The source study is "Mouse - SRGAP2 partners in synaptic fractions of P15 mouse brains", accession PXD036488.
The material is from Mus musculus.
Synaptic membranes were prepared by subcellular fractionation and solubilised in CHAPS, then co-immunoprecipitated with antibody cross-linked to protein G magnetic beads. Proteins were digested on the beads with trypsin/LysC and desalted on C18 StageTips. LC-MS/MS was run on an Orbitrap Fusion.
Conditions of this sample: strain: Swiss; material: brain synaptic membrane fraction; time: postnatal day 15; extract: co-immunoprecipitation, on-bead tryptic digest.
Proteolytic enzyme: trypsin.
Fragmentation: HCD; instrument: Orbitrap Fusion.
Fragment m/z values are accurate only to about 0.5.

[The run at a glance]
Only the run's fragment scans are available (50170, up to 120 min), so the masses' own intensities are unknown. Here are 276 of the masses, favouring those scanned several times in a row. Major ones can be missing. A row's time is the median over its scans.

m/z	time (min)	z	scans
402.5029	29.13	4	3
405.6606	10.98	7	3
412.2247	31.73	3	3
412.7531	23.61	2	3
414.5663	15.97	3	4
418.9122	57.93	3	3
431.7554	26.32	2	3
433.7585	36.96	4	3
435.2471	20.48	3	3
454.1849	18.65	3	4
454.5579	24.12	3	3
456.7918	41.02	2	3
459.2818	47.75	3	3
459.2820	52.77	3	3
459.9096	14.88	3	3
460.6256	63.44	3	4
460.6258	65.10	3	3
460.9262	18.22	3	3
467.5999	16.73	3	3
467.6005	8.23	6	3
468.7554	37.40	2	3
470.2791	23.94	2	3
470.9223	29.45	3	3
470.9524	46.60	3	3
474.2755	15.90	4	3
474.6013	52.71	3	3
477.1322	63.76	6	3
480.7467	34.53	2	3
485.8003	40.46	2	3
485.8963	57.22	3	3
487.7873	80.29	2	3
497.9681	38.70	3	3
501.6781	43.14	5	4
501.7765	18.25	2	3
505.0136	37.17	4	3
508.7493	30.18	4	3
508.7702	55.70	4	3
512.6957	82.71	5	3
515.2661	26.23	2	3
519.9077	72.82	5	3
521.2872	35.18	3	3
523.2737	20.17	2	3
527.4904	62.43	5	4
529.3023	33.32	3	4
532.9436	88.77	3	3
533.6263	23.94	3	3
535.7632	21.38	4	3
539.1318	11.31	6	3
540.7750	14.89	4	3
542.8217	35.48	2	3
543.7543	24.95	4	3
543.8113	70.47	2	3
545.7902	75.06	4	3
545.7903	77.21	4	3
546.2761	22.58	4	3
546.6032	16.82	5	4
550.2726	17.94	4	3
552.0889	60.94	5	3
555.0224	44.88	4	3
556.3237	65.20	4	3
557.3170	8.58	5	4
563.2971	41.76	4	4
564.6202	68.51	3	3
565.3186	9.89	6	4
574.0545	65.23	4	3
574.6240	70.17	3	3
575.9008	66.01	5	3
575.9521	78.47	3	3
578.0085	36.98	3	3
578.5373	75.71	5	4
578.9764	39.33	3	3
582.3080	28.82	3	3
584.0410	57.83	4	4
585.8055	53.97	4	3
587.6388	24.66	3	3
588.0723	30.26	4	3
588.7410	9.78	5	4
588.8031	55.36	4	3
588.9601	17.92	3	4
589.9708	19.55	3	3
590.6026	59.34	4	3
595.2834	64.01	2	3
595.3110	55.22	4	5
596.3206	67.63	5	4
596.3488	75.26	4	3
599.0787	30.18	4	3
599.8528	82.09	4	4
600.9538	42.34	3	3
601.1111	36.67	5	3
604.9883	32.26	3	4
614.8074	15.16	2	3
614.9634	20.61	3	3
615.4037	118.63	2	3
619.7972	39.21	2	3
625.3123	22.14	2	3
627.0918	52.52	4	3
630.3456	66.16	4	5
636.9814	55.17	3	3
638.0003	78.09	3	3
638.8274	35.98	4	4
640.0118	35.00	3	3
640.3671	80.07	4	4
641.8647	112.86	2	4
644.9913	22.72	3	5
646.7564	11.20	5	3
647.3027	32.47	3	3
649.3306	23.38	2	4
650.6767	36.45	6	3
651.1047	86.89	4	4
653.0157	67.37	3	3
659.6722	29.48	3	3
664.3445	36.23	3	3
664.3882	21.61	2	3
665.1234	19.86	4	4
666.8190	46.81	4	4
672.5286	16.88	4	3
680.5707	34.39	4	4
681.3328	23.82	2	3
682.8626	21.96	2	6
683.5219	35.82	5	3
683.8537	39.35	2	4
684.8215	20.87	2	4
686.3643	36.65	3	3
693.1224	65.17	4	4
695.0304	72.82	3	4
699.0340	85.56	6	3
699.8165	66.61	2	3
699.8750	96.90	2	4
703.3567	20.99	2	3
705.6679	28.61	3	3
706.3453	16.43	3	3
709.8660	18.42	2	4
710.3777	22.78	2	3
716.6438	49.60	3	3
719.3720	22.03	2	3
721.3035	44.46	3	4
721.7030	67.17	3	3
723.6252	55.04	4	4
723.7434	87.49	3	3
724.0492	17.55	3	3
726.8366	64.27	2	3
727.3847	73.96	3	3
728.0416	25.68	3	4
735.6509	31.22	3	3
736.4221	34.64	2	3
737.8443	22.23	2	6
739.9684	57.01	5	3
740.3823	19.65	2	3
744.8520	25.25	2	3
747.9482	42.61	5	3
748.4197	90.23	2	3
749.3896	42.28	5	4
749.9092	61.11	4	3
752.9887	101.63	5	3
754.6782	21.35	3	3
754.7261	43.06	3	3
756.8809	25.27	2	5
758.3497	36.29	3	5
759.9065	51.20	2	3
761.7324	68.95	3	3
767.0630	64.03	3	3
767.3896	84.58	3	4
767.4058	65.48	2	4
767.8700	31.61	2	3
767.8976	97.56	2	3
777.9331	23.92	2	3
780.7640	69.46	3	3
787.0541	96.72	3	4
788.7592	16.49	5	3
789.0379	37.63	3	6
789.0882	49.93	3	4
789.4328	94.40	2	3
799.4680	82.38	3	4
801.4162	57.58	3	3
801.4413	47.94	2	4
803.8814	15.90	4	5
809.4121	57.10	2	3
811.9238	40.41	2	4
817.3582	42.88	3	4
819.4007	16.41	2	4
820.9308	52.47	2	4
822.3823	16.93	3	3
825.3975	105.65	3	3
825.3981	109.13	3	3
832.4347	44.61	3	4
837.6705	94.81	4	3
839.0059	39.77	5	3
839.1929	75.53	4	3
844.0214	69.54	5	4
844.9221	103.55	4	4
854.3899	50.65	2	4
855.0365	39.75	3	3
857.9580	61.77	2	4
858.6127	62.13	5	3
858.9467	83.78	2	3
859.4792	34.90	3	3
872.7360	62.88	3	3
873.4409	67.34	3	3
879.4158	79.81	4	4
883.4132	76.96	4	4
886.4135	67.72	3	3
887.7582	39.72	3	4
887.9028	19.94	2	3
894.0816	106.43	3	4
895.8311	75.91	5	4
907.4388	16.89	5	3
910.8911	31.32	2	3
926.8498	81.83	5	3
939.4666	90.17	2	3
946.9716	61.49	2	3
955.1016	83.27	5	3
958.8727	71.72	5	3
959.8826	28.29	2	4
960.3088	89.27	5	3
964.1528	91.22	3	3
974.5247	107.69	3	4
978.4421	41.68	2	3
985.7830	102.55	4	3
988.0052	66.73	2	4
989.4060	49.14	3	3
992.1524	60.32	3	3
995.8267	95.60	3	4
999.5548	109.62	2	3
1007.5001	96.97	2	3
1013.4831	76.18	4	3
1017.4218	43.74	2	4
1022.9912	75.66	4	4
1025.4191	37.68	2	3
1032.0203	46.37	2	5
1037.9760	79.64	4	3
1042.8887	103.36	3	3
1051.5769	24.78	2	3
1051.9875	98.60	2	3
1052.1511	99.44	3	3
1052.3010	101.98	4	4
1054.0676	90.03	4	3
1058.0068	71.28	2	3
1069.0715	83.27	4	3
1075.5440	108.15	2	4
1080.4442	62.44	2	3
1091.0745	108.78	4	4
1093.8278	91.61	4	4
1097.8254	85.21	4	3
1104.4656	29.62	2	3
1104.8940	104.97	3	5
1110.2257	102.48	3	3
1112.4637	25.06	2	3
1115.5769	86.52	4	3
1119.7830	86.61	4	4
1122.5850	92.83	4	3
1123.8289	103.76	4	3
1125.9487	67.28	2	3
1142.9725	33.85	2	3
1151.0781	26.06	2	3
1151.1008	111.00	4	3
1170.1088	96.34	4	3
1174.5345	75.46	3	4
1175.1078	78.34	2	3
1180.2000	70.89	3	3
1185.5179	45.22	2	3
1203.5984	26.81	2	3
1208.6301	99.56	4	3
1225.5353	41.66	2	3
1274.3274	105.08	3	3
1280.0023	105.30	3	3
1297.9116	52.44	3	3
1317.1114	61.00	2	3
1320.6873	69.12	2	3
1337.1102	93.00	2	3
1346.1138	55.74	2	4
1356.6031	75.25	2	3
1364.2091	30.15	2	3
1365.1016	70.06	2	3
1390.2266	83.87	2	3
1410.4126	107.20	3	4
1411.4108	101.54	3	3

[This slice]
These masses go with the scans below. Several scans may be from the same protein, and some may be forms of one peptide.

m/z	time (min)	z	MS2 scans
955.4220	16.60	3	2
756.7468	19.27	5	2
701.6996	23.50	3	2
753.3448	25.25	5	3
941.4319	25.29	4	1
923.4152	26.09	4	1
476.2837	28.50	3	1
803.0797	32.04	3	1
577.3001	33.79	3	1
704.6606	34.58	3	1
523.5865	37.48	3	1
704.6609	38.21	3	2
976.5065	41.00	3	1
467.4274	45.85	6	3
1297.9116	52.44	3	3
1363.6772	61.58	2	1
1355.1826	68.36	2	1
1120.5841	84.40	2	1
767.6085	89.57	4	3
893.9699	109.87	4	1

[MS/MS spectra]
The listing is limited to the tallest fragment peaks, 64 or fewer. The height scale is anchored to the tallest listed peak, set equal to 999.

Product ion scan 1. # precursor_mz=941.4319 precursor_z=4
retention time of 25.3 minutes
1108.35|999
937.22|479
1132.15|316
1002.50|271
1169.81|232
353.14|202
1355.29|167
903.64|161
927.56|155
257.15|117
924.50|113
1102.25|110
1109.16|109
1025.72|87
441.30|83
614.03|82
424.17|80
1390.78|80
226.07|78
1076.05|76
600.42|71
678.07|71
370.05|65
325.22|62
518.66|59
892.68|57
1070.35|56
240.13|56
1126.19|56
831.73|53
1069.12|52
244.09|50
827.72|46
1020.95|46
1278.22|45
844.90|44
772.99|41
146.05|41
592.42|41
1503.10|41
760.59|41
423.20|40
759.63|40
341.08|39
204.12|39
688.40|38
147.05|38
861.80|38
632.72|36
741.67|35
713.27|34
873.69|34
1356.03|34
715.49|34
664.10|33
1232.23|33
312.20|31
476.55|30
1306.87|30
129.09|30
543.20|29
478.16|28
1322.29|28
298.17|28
Candidate: QQLAPGYPKAPGSSEDSSDTSSEDEEDAKRPQMPK
Assignment confidence: 0.99
Source protein: a variant or close relative of Treacle protein (Tcof1, O08784)
Peak annotations:
ion	m/z
b2-NH3	240.13
y2	244.09
b2	257.15
b3-NH3	353.14
b4-H2O	423.20
b4-NH3	424.17
b4	441.30
y16^2	924.50
y26^3	927.56
precursor-H2O^4	937.22
y28^3	1002.50
y18^2	1025.72
y19^2	1069.12
y31-H2O^3	1102.25
y31^3	1108.35
y32^3	1132.15
y33^3	1169.81
y23^2	1278.22
y24^2	1306.87
y25^2	1355.29
y26^2	1390.78
y28^2	1503.10

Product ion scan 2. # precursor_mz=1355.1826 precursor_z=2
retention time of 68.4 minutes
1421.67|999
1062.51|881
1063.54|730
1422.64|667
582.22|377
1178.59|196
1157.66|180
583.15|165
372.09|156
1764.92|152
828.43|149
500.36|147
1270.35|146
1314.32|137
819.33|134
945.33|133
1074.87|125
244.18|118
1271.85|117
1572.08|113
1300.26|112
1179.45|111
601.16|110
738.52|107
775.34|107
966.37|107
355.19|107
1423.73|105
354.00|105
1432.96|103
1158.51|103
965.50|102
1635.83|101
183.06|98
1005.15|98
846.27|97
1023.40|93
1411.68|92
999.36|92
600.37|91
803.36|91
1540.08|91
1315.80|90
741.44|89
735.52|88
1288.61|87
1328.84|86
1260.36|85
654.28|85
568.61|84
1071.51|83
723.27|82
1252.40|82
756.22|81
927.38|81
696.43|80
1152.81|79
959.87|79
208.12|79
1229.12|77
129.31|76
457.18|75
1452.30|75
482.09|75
Candidate: AAASAQTSSAVETLPMMPPQSAPIQPK
Assignment confidence: 0.90
Source protein: Treacle protein (Tcof1, O08784)
Peak annotations:
ion	m/z
y2	244.18
b5-H2O or y3-H2O	354.00
y3-NH3 or b5-NH3	355.19
b5 or y3	372.09
b6-H2O	482.09
b6	500.36
y5	582.22
b7	601.16
y7-NH3	723.27
b9	775.34
b10-H2O	828.43
b10	846.27
b11-H2O	927.38
b11	945.33
y9	965.50
y10	1062.51
y10+i	1063.54
b14	1288.61
y13	1421.67
y13+i	1422.64
y15	1635.83
y16	1764.92

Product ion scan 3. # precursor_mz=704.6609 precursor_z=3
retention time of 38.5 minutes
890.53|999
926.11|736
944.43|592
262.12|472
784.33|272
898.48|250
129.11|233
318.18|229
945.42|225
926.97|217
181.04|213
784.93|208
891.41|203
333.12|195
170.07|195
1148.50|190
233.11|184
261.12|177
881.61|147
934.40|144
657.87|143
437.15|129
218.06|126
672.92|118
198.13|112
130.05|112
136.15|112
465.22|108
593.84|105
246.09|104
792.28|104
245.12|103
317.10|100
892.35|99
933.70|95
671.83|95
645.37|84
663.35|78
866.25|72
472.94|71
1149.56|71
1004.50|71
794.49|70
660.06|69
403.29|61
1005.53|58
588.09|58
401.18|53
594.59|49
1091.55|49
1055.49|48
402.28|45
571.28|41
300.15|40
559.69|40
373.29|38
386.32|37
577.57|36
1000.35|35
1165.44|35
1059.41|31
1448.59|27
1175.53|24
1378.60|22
Candidate: NM[+15.9949]APDLRQDFNMMEQKK
Assignment confidence: 0.99
Source protein: Alpha-adducin (Add1, Q9QYC0)
Peak annotations:
ion	m/z
y1-H2O	129.11
b2-NH3	245.12
b2	262.12
b3	333.12
y3-NH3	386.32
y3	403.29
b10-H2O^2	593.84
y5-H2O	645.37
b11^2	660.06
y5	663.35
y12^2	784.33
y6	794.49
y14-H2O^2	881.61
y14^2	890.53
y15^2	926.11
y8	1055.49

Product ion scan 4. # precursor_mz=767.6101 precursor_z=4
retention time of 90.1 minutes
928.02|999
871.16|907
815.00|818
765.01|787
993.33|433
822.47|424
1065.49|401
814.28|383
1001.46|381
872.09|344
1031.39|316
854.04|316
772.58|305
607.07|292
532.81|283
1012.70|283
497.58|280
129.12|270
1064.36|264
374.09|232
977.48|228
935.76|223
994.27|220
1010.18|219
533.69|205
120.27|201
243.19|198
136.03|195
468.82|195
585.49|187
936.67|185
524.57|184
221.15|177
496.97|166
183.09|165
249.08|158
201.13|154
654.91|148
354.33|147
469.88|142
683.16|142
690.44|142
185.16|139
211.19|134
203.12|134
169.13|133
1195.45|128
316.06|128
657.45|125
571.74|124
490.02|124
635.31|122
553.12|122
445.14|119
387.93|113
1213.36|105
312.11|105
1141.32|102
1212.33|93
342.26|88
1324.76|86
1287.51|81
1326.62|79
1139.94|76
Candidate: QM[+15.9949]EVCEVCGAFLIVGDAQSRVDDHLMGK via the M+1 peak
Assignment confidence: 0.90
Source protein: Luc7-like protein 3 (Luc7l3, Q5SUF2)
Peak annotations:
ion	m/z
imm F	120.27
y1-H2O	129.12
y5	585.49
y14^2	765.01
y15^2	814.28
y16^2	871.16
y18^2	1001.46
y20^2	1065.49
b11-H2O	1195.45
b11	1213.36
b12	1326.62

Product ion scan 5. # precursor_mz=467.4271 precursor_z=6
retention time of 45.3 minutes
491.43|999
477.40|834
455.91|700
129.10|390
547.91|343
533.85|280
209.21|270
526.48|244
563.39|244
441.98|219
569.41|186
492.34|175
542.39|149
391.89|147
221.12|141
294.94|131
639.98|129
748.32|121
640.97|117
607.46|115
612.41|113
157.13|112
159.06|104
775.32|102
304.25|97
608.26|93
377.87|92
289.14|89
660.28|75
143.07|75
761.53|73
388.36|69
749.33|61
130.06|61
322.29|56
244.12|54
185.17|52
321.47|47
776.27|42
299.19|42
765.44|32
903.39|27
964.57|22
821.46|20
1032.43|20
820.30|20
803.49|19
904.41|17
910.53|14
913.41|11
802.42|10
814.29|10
Candidate: AGGAGAGAAAGALRLLWGSLFGGGLVDSAKK
Assignment confidence: 0.50
Source protein: Ryanodine receptor 1 (Ryr1, E9PZQ0), if the peptide is right
Peak annotations:
ion	m/z
imm W	159.06
b7	441.98
b14^2	526.48
y5	547.91
b16^2 or y13^2	639.98

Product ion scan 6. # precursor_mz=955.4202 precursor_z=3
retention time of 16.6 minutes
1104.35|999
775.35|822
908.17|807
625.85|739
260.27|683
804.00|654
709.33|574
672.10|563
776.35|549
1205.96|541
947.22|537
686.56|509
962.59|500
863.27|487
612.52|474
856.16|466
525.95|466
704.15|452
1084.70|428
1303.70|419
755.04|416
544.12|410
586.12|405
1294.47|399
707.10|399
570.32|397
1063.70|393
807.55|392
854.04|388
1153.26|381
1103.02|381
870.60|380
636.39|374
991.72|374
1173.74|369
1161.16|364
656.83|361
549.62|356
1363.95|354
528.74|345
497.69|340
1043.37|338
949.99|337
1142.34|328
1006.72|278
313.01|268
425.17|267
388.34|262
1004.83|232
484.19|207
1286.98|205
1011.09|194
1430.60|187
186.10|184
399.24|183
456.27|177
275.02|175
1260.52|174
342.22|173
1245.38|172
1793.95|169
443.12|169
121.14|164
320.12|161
Candidate: [-17.0265]-QSEDTNPESKESDTKNEVNGTSEDIK
Assignment confidence: 0.90
Source protein: Luc7-like protein 3 (Luc7l3, Q5SUF2)
Peak annotations:
ion	m/z
y2	260.27
b4-H2O	425.17
b4	443.12
b5	544.12
y19^3	704.15
y14^2	775.35
y8	863.27
y17^2	947.22
y9	962.59
y20^2	1104.35
y21^2	1161.16
b23^2	1245.38
y23-NH3^2 or y23-H2O^2	1260.52
b13	1430.60

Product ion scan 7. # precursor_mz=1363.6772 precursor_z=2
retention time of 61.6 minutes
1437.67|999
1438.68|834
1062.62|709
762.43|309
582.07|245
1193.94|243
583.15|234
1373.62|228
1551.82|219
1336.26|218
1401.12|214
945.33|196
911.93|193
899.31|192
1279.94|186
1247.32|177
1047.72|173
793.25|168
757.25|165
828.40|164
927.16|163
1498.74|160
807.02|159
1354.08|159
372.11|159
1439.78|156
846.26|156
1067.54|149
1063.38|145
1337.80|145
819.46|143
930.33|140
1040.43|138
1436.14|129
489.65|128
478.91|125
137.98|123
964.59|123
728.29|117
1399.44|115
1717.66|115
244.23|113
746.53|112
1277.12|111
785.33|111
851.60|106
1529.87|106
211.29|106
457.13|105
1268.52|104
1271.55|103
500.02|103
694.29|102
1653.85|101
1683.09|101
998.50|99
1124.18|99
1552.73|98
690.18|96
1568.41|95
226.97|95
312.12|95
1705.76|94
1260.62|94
Candidate: AAASAQTSSAVETLPM[+15.9949]MPPQSAPIQPK via the M+1 peak
Assignment confidence: 0.75
Source protein: Treacle protein (Tcof1, O08784), if the peptide is right
Peak annotations:
ion	m/z
y2-NH3	226.97
y2	244.23
y3 or b5	372.11
b6	500.02
y5	582.07
b9-H2O	757.25
b10-H2O	828.40
b10	846.26
b11	945.33
y10	1062.62
a14	1260.62
b14-NH3	1271.55
precursor-H2O^2	1354.08
y13	1437.67
y13+i	1438.68

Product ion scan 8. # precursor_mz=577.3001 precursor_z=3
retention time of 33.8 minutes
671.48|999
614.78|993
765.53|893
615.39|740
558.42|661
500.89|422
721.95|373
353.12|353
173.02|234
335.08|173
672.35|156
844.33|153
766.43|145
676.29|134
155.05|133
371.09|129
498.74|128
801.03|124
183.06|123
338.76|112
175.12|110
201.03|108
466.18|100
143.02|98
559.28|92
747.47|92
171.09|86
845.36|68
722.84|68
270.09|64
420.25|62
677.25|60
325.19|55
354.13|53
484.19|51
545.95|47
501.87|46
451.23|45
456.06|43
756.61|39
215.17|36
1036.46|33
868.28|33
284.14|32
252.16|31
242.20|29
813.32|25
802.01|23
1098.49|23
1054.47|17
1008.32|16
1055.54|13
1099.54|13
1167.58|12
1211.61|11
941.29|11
Candidate: EASTLIDRPAPQFER
Assignment confidence: 0.99
Source protein: Band 4.1-like protein 2 (Epb41l2, O70318)
Peak annotations:
ion	m/z
a2	173.02
y1	175.12
b2-H2O	183.06
b2	201.03
b3-H2O	270.09
y5^2	338.76
b4-H2O	371.09
y3	451.23
b5-H2O	484.19
y8^2	500.89
y9^2	558.42
y10^2	614.78
y11^2	671.48
y5	676.29
y5+i	677.25
y12^2	721.95
y6	747.47
y13^2	765.53
y14^2	801.03
y7	844.33
y7+i	845.36
b10-H2O	1036.46
b10	1054.47
b10+i	1055.54
y9-NH3	1098.49
y9-NH3+i	1099.54

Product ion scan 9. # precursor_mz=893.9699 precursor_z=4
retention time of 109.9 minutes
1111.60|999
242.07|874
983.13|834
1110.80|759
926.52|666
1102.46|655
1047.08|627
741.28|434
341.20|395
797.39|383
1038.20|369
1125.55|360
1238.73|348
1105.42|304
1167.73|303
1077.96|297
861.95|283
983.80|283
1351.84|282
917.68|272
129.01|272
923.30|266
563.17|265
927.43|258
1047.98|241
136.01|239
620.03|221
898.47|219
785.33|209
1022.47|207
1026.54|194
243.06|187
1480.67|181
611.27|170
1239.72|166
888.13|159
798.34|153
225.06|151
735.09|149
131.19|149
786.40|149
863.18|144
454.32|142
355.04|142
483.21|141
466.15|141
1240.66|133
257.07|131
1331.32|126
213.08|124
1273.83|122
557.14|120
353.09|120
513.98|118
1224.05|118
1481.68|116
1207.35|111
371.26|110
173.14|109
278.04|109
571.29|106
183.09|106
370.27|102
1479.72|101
Candidate: IQVLTDKIDVLLQQIEELGSEGKVEEAQGMMK via the M+1 peak
Assignment confidence: 0.90
Source protein: Luc7-like protein 3 (Luc7l3, Q5SUF2)
Peak annotations:
ion	m/z
y1-H2O	129.01
b2-NH3	225.06
b2	242.07
y2	278.04
b3	341.20
b4	454.32
y4	466.15
b9^2	513.98
b11^2	620.03
y20^3 or y14^2	741.28
y15^2	797.39
y16^2	861.95
y8	923.30
y17^2	926.52
y18^2	983.13
y9	1022.47
b9	1026.54
y19^2 or b18^2	1047.08
y29^3	1077.96
y20^2 or y30^3	1110.80
b10	1125.55
y21^2	1167.73
y22^2	1224.05
b11	1238.73
b11+i	1239.72
y23^2	1273.83
y24^2	1331.32
b12	1351.84
b13	1479.72
y14	1480.67
y14+i	1481.68

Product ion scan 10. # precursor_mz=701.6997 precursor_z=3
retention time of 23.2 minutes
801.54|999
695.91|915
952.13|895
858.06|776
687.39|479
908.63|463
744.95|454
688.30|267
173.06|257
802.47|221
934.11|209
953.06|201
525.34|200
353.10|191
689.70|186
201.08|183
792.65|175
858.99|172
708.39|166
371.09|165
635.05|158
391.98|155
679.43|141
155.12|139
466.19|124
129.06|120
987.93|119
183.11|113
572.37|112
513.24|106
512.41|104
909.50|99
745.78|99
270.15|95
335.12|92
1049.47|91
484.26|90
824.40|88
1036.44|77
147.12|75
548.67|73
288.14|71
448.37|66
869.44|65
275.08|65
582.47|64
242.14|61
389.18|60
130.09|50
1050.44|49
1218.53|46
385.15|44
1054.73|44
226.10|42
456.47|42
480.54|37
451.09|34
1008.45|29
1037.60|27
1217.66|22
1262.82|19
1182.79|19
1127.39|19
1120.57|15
Relative to scan 8, this peptide measures about 373.20 Da heavier. Shared peaks include scan 8's b2. Shifted by that mass, divided by the ion's charge: that scan's y3 to 824.40 (y7 here), y5 to 1049.47 (y9 here), y5^2 to 525.34 (y9^2 here), y6 to 1120.57 (y10 here), y7 to 1217.66 (y11 here).
Candidate: EASTLIDRPAPQFERASSK
Assignment confidence: 0.99
Source protein: Band 4.1-like protein 2 (Epb41l2, O70318)
Peak annotations:
ion	m/z
y1-H2O	129.06
y1	147.12
a2	173.06
b2	201.08
b3	288.14
b4-H2O	371.09
b4	389.18
y4	391.98
y9^2	525.34
y15^3	572.37
y17^3	635.05
y12^2	687.39
precursor-H2O^3	695.91
y13^2	744.95
y14^2	801.54
y7	824.40
y15^2	858.06
y16^2	908.63
y17^2 or y8	952.13
y18^2	987.93
b10-H2O	1036.44
b10-H2O+i	1037.60
y9	1049.47
y9+i	1050.44
y10	1120.57
y11	1217.66

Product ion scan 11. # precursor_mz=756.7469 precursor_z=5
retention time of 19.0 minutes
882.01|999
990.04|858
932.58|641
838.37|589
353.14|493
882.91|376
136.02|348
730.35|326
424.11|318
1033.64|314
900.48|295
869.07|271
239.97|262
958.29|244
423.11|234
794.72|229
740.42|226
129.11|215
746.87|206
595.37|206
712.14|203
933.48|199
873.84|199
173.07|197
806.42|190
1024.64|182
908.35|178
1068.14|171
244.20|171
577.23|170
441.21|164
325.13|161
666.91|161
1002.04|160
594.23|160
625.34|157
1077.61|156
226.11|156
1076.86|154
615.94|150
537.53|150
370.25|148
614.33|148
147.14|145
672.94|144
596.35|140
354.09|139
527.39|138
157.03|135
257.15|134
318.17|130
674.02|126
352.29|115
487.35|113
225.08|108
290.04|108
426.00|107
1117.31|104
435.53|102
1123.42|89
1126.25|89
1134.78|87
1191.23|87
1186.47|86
Candidate: QQLAPGYPKAPGSSEDSSDTSSEDEEDAKRPQM[+15.9949]PK via the M+1 peak
Assignment confidence: 0.99
Source protein: a variant or close relative of Treacle protein (Tcof1, O08784)
Peak annotations:
ion	m/z
y1-H2O or b2^2	129.11
imm Y	136.02
y1	147.14
y2-H2O	226.11
y2	244.20
b2	257.15
b3-H2O	352.29
b3-NH3	353.14
b3-NH3+i	354.09
b3	370.25
b4	441.21
b6-H2O	577.23
b6	595.37
y11^2	672.94
y12^2 or a7	730.35
b7-H2O	740.42
y14^2 or b8-NH3	838.37
y15^2	882.01
y7	900.48
y16^2	932.58
b19^2	958.29
y17^2	990.04
y18^2	1033.64
y19^2	1076.86
y20^2	1134.78

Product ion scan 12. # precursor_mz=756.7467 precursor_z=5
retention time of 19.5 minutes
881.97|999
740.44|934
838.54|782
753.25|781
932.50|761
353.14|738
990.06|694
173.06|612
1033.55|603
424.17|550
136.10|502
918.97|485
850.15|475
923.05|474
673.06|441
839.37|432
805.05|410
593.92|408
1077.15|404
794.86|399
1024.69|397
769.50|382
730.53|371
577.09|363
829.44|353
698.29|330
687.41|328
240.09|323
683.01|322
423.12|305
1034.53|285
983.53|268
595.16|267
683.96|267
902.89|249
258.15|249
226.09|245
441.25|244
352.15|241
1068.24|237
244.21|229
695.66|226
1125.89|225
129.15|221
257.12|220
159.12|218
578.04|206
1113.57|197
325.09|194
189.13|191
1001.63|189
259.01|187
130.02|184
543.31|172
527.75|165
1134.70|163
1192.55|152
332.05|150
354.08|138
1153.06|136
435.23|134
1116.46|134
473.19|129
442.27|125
Candidate: QQLAPGYPKAPGSSEDSSDTSSEDEEDAKRPQM[+15.9949]PK via the M+1 peak
Assignment confidence: 0.99
Source protein: a variant or close relative of Treacle protein (Tcof1, O08784)
Peak annotations:
ion	m/z
y1-H2O or b2^2	129.15
imm Y	136.10
y2-H2O	226.09
y2	244.21
b2	257.12
b3-H2O	352.15
b4	441.25
b10^2	527.75
y11^2	673.06
precursor-H2O^5	753.25
y13^2	794.86
y15^2	881.97
b9	983.53
y17^2	990.06
y18^2	1033.55
y19^2	1077.15
y31^3	1113.57
y20^2	1134.70

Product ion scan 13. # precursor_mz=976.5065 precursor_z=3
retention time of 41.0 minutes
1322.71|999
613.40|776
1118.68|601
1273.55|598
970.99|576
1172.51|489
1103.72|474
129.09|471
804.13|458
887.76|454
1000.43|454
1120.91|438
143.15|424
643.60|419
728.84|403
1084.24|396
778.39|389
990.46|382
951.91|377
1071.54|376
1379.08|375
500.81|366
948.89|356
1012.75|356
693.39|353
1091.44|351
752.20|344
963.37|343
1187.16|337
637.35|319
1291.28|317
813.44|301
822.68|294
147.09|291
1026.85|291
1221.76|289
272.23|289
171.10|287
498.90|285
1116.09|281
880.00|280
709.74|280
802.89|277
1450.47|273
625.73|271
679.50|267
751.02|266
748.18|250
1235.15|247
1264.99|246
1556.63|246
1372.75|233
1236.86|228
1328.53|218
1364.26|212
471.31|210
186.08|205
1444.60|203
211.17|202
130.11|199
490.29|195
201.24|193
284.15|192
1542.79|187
Candidate: GIIDSTTGEQRQVVAVTGDGTNDGPALKK
Assignment confidence: 0.99
Source protein: Calcium-transporting ATPase (Atp2b3, Q0VF55)
Peak annotations:
ion	m/z
y1-H2O	129.09
y1	147.09
b2	171.10
b3	284.15
y10^2	500.81
y6	613.40
y13^2	637.35
b13^2	693.39
b15^2	778.39
y19^2	963.37
y10	1000.43
y22^2	1120.91
y12	1172.51
y24^2	1221.76
b25^2	1235.15
y25^2	1264.99
y13	1273.55
y26^2	1322.71
y14	1372.75
y27^2	1379.08
y16	1542.79

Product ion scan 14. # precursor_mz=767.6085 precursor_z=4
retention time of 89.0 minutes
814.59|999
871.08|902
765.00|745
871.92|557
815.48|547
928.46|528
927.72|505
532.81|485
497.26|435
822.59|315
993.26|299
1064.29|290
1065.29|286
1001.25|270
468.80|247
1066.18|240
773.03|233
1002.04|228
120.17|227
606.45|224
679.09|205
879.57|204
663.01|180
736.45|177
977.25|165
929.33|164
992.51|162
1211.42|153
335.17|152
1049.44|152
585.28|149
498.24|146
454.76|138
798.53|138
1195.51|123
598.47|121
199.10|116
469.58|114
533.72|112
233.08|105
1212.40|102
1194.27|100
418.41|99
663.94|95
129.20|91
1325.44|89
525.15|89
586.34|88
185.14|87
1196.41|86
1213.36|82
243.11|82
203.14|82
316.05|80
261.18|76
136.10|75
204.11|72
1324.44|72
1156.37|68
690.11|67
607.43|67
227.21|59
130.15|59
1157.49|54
Candidate: QM[+15.9949]EVCEVCGAFLIVGDAQSRVDDHLMGK via the M+1 peak
Assignment confidence: 0.98
Source protein: Luc7-like protein 3 (Luc7l3, Q5SUF2)
Peak annotations:
ion	m/z
imm F	120.17
y1-H2O	129.20
y3	335.17
b7^2	418.41
y5	585.28
y12^2	679.09
b6 or y13^2	736.45
y14^2	765.00
b15^2 or y7-NH3	798.53
y15^2	814.59
y16^2	871.08
y17^2	927.72
y18^2	1001.25
b10-NH3	1049.44
b11-H2O	1195.51
b11-H2O+i	1196.41

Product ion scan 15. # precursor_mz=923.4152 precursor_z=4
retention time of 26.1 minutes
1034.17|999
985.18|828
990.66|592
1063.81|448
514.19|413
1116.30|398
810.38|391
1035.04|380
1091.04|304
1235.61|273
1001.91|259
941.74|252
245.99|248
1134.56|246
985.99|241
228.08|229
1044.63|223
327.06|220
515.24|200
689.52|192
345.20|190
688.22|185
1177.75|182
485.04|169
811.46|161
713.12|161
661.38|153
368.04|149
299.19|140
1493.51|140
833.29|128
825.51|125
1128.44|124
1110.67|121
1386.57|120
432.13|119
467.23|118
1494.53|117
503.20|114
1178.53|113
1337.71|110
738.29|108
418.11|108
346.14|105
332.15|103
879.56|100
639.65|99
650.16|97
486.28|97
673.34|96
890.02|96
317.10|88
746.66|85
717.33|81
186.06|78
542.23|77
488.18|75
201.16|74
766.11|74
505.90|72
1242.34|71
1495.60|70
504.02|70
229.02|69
Candidate: SGTVSAGQGSSSSEDSSISSDETDVEVKS[+79.9663]PAKPAQAK
Assignment confidence: 0.95
Source protein: Treacle protein (Tcof1, O08784)
Peak annotations:
ion	m/z
y2-NH3	201.16
b3-H2O	228.08
b3	245.99
a4	317.10
b4-H2O	327.06
b4	345.20
y3	346.14
b5	432.13
b6	503.20
y5	514.19
b7-H2O	542.23
b8	688.22
y13^2 or a9	717.33
y8	810.38
y8+i	811.46
y19-H3PO4^2	985.18
y18^2	990.66
y29^3	1001.91
y19^2	1034.17
y30^3	1044.63
y31^3 or b23-H2O^2	1063.81
y33^3	1116.30
y22-H3PO4^2	1128.44
y22^2	1177.75
y12-H3PO4	1235.61
y26-H3PO4^2	1337.71
y26^2	1386.57
b17-H2O	1493.51

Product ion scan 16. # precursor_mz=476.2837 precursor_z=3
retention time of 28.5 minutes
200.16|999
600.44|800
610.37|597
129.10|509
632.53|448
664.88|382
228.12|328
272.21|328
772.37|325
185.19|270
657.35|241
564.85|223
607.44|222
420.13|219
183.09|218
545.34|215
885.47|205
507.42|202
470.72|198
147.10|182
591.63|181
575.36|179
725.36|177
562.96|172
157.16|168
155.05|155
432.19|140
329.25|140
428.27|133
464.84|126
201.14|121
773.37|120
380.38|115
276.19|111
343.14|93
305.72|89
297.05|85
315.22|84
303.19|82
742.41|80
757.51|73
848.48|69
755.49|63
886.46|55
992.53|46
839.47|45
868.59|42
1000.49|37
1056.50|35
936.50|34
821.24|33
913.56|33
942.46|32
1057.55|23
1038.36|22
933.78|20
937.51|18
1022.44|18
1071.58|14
Candidate: NIADKINLIERK
Assignment confidence: 0.99
Source protein: DmX-like protein 2 (Dmxl2, Q8BPN8)
Peak annotations:
ion	m/z
y1-H2O	129.10
y1	147.10
a2	200.16
b2	228.12
y2	303.19
y3	432.19
y8^2	507.42
y4	545.34
b10^2	562.96
y9^2	564.85
y10^2	600.44
y11^2	657.35
y6-NH3	755.49
y6	772.37
y6+i	773.37
y7-NH3	868.59
y7	885.47
y7+i	886.46

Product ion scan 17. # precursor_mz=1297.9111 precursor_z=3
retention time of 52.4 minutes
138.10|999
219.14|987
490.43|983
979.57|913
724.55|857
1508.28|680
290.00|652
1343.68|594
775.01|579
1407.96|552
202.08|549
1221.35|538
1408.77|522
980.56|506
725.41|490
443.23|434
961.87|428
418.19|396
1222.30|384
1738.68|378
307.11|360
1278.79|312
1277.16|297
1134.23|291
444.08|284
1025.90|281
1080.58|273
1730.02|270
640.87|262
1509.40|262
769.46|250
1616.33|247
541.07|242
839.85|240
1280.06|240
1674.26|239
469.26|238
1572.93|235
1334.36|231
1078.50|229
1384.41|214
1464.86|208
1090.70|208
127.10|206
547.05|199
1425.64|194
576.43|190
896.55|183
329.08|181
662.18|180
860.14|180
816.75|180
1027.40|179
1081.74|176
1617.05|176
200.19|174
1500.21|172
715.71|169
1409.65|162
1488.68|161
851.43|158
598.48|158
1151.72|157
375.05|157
Candidate: AM[+15.9949]AQEDSESLEEDSSSEEEDETPAQATPLGRLPQAK
Assignment confidence: 0.99
Source protein: Treacle protein (Tcof1, O08784)
Peak annotations:
ion	m/z
y2-H2O	200.19
b2	219.14
b3	290.00
y3-NH3	329.08
b4	418.19
y4	443.23
y9^2	490.43
y10^2	541.07
b5	547.05
y11^2	576.43
b6	662.18
y14^2	724.55
y7	769.46
y15^2	775.01
y18^2	961.87
y9	979.57
y9+i	980.56
y19^2	1025.90
b10	1078.50
y10	1080.58
y10+i	1081.74
y20^2	1090.70
y21^2	1134.23
y11	1151.72
y23^2	1221.35
y24^2	1278.79
y26^2	1407.96

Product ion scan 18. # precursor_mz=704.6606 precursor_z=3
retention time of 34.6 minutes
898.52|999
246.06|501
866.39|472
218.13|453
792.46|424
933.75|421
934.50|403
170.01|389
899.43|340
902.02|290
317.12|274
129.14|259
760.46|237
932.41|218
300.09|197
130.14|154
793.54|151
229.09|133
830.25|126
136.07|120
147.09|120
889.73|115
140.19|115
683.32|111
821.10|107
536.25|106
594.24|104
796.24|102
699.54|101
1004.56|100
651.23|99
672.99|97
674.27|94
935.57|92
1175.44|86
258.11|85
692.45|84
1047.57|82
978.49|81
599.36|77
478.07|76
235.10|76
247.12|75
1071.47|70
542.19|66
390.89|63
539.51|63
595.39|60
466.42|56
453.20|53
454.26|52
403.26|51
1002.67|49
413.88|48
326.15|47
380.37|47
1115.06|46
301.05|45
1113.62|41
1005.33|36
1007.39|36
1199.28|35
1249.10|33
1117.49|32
Candidate: NMAPDLRQDFNM[+15.9949]MEQKK
Assignment confidence: 0.60
Other candidates: NMAPDLRQDFNMM[+15.9949]EQKK, 0.40
The site of the modification is ambiguous.
Source protein: Alpha-adducin (Add1, Q9QYC0)
Peak annotations, taking the likeliest candidate:
ion	m/z
y1-H2O	129.14
y1	147.09
a2	218.13
b2-NH3	229.09
b2	246.06
y2-NH3	258.11
b3-NH3	300.09
b3	317.12
y3	403.26
y8^2	536.25
y9^2	594.24
y14^3	599.36
y12^2	792.46
y14^2	898.52
y15^2	933.75
y8	1071.47

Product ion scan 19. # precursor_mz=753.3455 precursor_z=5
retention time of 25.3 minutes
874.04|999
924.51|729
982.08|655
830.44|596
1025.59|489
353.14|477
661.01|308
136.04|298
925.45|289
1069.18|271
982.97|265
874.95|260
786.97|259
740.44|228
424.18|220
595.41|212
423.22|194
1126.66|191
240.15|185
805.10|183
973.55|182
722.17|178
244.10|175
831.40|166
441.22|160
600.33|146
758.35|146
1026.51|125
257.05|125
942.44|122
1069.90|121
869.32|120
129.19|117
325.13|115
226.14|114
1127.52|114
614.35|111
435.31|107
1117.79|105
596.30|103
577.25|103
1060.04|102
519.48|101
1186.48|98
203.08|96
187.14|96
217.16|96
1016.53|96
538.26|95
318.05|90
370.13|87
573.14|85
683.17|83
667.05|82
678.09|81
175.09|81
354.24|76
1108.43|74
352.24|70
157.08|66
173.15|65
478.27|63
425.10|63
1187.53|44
The same neutral mass as scan 1, at another charge and at about the same time. The peaks in common include that scan's b2, b4, y2, y16^2, y18^2, y19^2 and y31^3.
Candidate: QQLAPGYPKAPGSSEDSSDTSSEDEEDAKRPQMPK
Assignment confidence: 0.99
Source protein: a variant or close relative of Treacle protein (Tcof1, O08784)
Peak annotations:
ion	m/z
b2^2 or y1-H2O	129.19
imm Y	136.04
y2-H2O	226.14
b2-NH3	240.15
y2	244.10
b2	257.05
b3-H2O	352.24
b3-NH3	353.14
b3-NH3+i	354.24
b3	370.13
b4-H2O	423.22
b4-NH3	424.18
b4-NH3+i	425.10
b4	441.22
y8^2	478.27
b5	538.26
b6-H2O	577.25
b6	595.41
b6+i	596.30
y5	600.33
b7-H2O	740.44
b7	758.35
y13^2	786.97
y14^2	830.44
y15^2	874.04
y16^2	924.51
y17^2	982.08
y18^2	1025.59
y19^2	1069.18
y31^3	1108.43
y20^2	1126.66

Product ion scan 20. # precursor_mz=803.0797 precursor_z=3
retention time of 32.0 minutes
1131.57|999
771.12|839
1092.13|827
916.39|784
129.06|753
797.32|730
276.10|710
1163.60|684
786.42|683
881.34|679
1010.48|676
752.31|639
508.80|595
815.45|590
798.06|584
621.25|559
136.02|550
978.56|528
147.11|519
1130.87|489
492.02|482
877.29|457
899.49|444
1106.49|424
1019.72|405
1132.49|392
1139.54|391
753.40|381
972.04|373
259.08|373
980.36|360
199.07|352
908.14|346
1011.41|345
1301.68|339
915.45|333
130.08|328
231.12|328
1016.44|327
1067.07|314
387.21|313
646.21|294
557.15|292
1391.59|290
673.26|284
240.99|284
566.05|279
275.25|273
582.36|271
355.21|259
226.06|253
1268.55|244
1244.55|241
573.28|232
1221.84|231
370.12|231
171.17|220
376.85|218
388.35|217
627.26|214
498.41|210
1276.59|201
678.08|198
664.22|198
Candidate: TERLEVSYQGLDTENQRLQK
Assignment confidence: 0.99
Source protein: Girdin (Ccdc88a, Q5SNZ0)
Peak annotations:
ion	m/z
y1-H2O	129.06
imm Y	136.02
y1	147.11
b2	231.12
y2	275.25
b3-NH3 or y3-H2O	370.12
b3	387.21
y8^2	508.80
b10-H2O^2	573.28
b10^2	582.36
y6	786.42
b7	815.45
y7	915.45
b8	978.56
b17^2	1010.48
y8	1016.44
b18^2	1067.07
b9	1106.49
b19^2	1130.87
y9	1131.57
y9+i	1132.49
b10	1163.60
y10	1244.55
b11	1276.59
y11	1301.68
b12	1391.59

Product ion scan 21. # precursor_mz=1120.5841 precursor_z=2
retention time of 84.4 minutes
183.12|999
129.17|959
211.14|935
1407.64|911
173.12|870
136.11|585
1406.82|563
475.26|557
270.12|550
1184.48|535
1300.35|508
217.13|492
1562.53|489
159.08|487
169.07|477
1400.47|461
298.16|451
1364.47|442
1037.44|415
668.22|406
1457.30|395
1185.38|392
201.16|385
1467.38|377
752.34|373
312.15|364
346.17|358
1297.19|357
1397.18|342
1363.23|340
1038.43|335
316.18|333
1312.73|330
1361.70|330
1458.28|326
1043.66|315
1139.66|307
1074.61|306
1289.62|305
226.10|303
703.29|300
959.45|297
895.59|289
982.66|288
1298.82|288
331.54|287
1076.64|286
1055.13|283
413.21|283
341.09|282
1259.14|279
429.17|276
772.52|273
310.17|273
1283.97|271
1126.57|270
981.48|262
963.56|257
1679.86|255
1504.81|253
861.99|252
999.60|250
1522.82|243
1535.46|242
Candidate: [-17.0265]-QADLSGITGTKDLIVSQM[+15.9949]VHK
Assignment confidence: 0.15
Other candidates: KWAGLSIGQDIEVALYSFDK, 0.15
Another sequence also explains some of the peaks.
Source protein: Serine protease inhibitor A3C (Serpina3c, P29621), if the peptide is right
Peak annotations, taking the likeliest candidate:
ion	m/z
y1-H2O	129.17
b2	183.12
a3	270.12
b3	298.16
b7	668.22
b8-NH3	752.34

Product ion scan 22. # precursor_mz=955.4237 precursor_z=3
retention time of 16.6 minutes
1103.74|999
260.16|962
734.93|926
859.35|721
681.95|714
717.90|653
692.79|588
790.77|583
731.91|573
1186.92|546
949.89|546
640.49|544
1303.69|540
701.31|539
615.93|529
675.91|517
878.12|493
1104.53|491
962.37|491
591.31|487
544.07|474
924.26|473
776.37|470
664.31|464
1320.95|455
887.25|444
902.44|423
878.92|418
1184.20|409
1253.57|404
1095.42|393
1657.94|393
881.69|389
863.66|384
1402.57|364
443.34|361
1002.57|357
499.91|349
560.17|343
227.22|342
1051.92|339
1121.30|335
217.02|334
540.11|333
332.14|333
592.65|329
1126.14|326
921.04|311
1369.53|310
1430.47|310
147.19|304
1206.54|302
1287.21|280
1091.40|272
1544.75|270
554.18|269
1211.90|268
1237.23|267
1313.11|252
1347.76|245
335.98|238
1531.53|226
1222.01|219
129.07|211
The same precursor as scan 6 and at about the same time. Recurring here: scan 6's b5, b13, y2 and y9.
Candidate: [-17.0265]-QSEDTNPESKESDTKNEVNGTSEDIK
Assignment confidence: 0.90
Source protein: Luc7-like protein 3 (Luc7l3, Q5SUF2)
Peak annotations:
ion	m/z
y1-H2O	129.07
y1	147.19
y2	260.16
b5	544.07
b15^3	554.18
y5	591.31
y13^2	717.90
b16^2	887.25
y9	962.37
y10	1091.40
y22^2	1211.90
b13	1430.47
b14	1531.53

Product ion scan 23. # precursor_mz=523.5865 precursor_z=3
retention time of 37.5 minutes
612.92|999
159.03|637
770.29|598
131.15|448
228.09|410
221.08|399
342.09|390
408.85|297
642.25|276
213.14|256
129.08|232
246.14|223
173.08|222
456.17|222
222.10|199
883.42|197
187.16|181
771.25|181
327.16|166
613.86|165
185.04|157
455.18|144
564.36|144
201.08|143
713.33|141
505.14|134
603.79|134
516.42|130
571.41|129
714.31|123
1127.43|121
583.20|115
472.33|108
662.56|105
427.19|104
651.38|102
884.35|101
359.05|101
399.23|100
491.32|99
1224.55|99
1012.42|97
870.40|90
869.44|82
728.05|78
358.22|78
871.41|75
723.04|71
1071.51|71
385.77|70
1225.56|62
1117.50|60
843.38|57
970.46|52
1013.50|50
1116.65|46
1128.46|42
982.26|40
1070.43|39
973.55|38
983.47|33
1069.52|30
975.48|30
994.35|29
Candidate: SASVPDELGAWGHSR
Assignment confidence: 0.99
Source protein: EEIG family member 2 (Eeig2, Q8BQS4)
Peak annotations:
ion	m/z
a2	131.15
b4^2	173.08
b3-H2O	228.09
b3	246.14
b4-H2O	327.16
y7^2	385.77
y3	399.23
y11^3	408.85
b10-H2O^2	455.18
y4	456.17
y10^2	564.36
y11-H2O^2	603.79
y11^2	612.92
y5	642.25
y12^2	662.56
y6	713.33
y7	770.29
y7+i	771.25
y8	883.42
y8+i	884.35
y9-H2O	994.35
y9	1012.42
y9+i	1013.50
y10	1127.43
y10+i	1128.46
y11	1224.55
y11+i	1225.56

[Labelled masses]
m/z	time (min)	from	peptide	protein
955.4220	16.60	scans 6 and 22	[-17.0265]-QSEDTNPESKESDTKNEVNGTSEDIK	Luc7l3
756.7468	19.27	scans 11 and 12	QQLAPGYPKAPGSSEDSSDTSSEDEEDAKRPQM[+15.9949]PK via the M+1 peak	a variant or close relative of Tcof1
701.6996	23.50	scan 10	EASTLIDRPAPQFERASSK	Epb41l2
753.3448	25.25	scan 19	QQLAPGYPKAPGSSEDSSDTSSEDEEDAKRPQMPK	a variant or close relative of Tcof1
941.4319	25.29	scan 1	QQLAPGYPKAPGSSEDSSDTSSEDEEDAKRPQMPK	a variant or close relative of Tcof1
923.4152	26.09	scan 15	SGTVSAGQGSSSSEDSSISSDETDVEVKS[+79.9663]PAKPAQAK	Tcof1
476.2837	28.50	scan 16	NIADKINLIERK	Dmxl2
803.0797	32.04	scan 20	TERLEVSYQGLDTENQRLQK	Ccdc88a
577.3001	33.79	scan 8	EASTLIDRPAPQFER	Epb41l2
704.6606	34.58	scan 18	NMAPDLRQDFNM[+15.9949]MEQKK (site uncertain)	Add1
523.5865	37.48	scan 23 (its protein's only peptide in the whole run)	SASVPDELGAWGHSR	Eeig2 (rests on one peptide)
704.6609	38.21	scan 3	NM[+15.9949]APDLRQDFNMMEQKK	Add1
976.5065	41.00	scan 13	GIIDSTTGEQRQVVAVTGDGTNDGPALKK	Atp2b3
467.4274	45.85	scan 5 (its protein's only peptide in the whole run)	AGGAGAGAAAGALRLLWGSLFGGGLVDSAKK (only a guess)	Ryr1, if the peptide is right (rests on one peptide)
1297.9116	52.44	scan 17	AM[+15.9949]AQEDSESLEEDSSSEEEDETPAQATPLGRLPQAK	Tcof1
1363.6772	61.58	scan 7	AAASAQTSSAVETLPM[+15.9949]MPPQSAPIQPK via the M+1 peak (uncertain)	Tcof1, if the peptide is right
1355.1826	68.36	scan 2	AAASAQTSSAVETLPMMPPQSAPIQPK	Tcof1
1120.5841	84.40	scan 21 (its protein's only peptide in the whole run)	[-17.0265]-QADLSGITGTKDLIVSQM[+15.9949]VHK (only a guess)	Serpina3c, if the peptide is right (rests on one peptide)
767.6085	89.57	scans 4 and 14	QM[+15.9949]EVCEVCGAFLIVGDAQSRVDDHLMGK via the M+1 peak	Luc7l3
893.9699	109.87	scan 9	IQVLTDKIDVLLQQIEELGSEGKVEEAQGMMK via the M+1 peak	Luc7l3

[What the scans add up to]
- Scans 1, 2, 11, 12, 15, 17 and 19: 4 peptides of Treacle protein (Tcof1, O08784) or of its close relatives. Scan 7 may belong here too.
- Scans 4, 6, 9, 14 and 22: 3 peptides of Luc7-like protein 3 (Luc7l3, Q5SUF2). These scans cover residues 129-160, 188-215 and 399-424 of its 432 residues.
- Scans 8 and 10: 2 peptides of Band 4.1-like protein 2 (Epb41l2, O70318). These scans cover residues 520-538 of its 988 residues.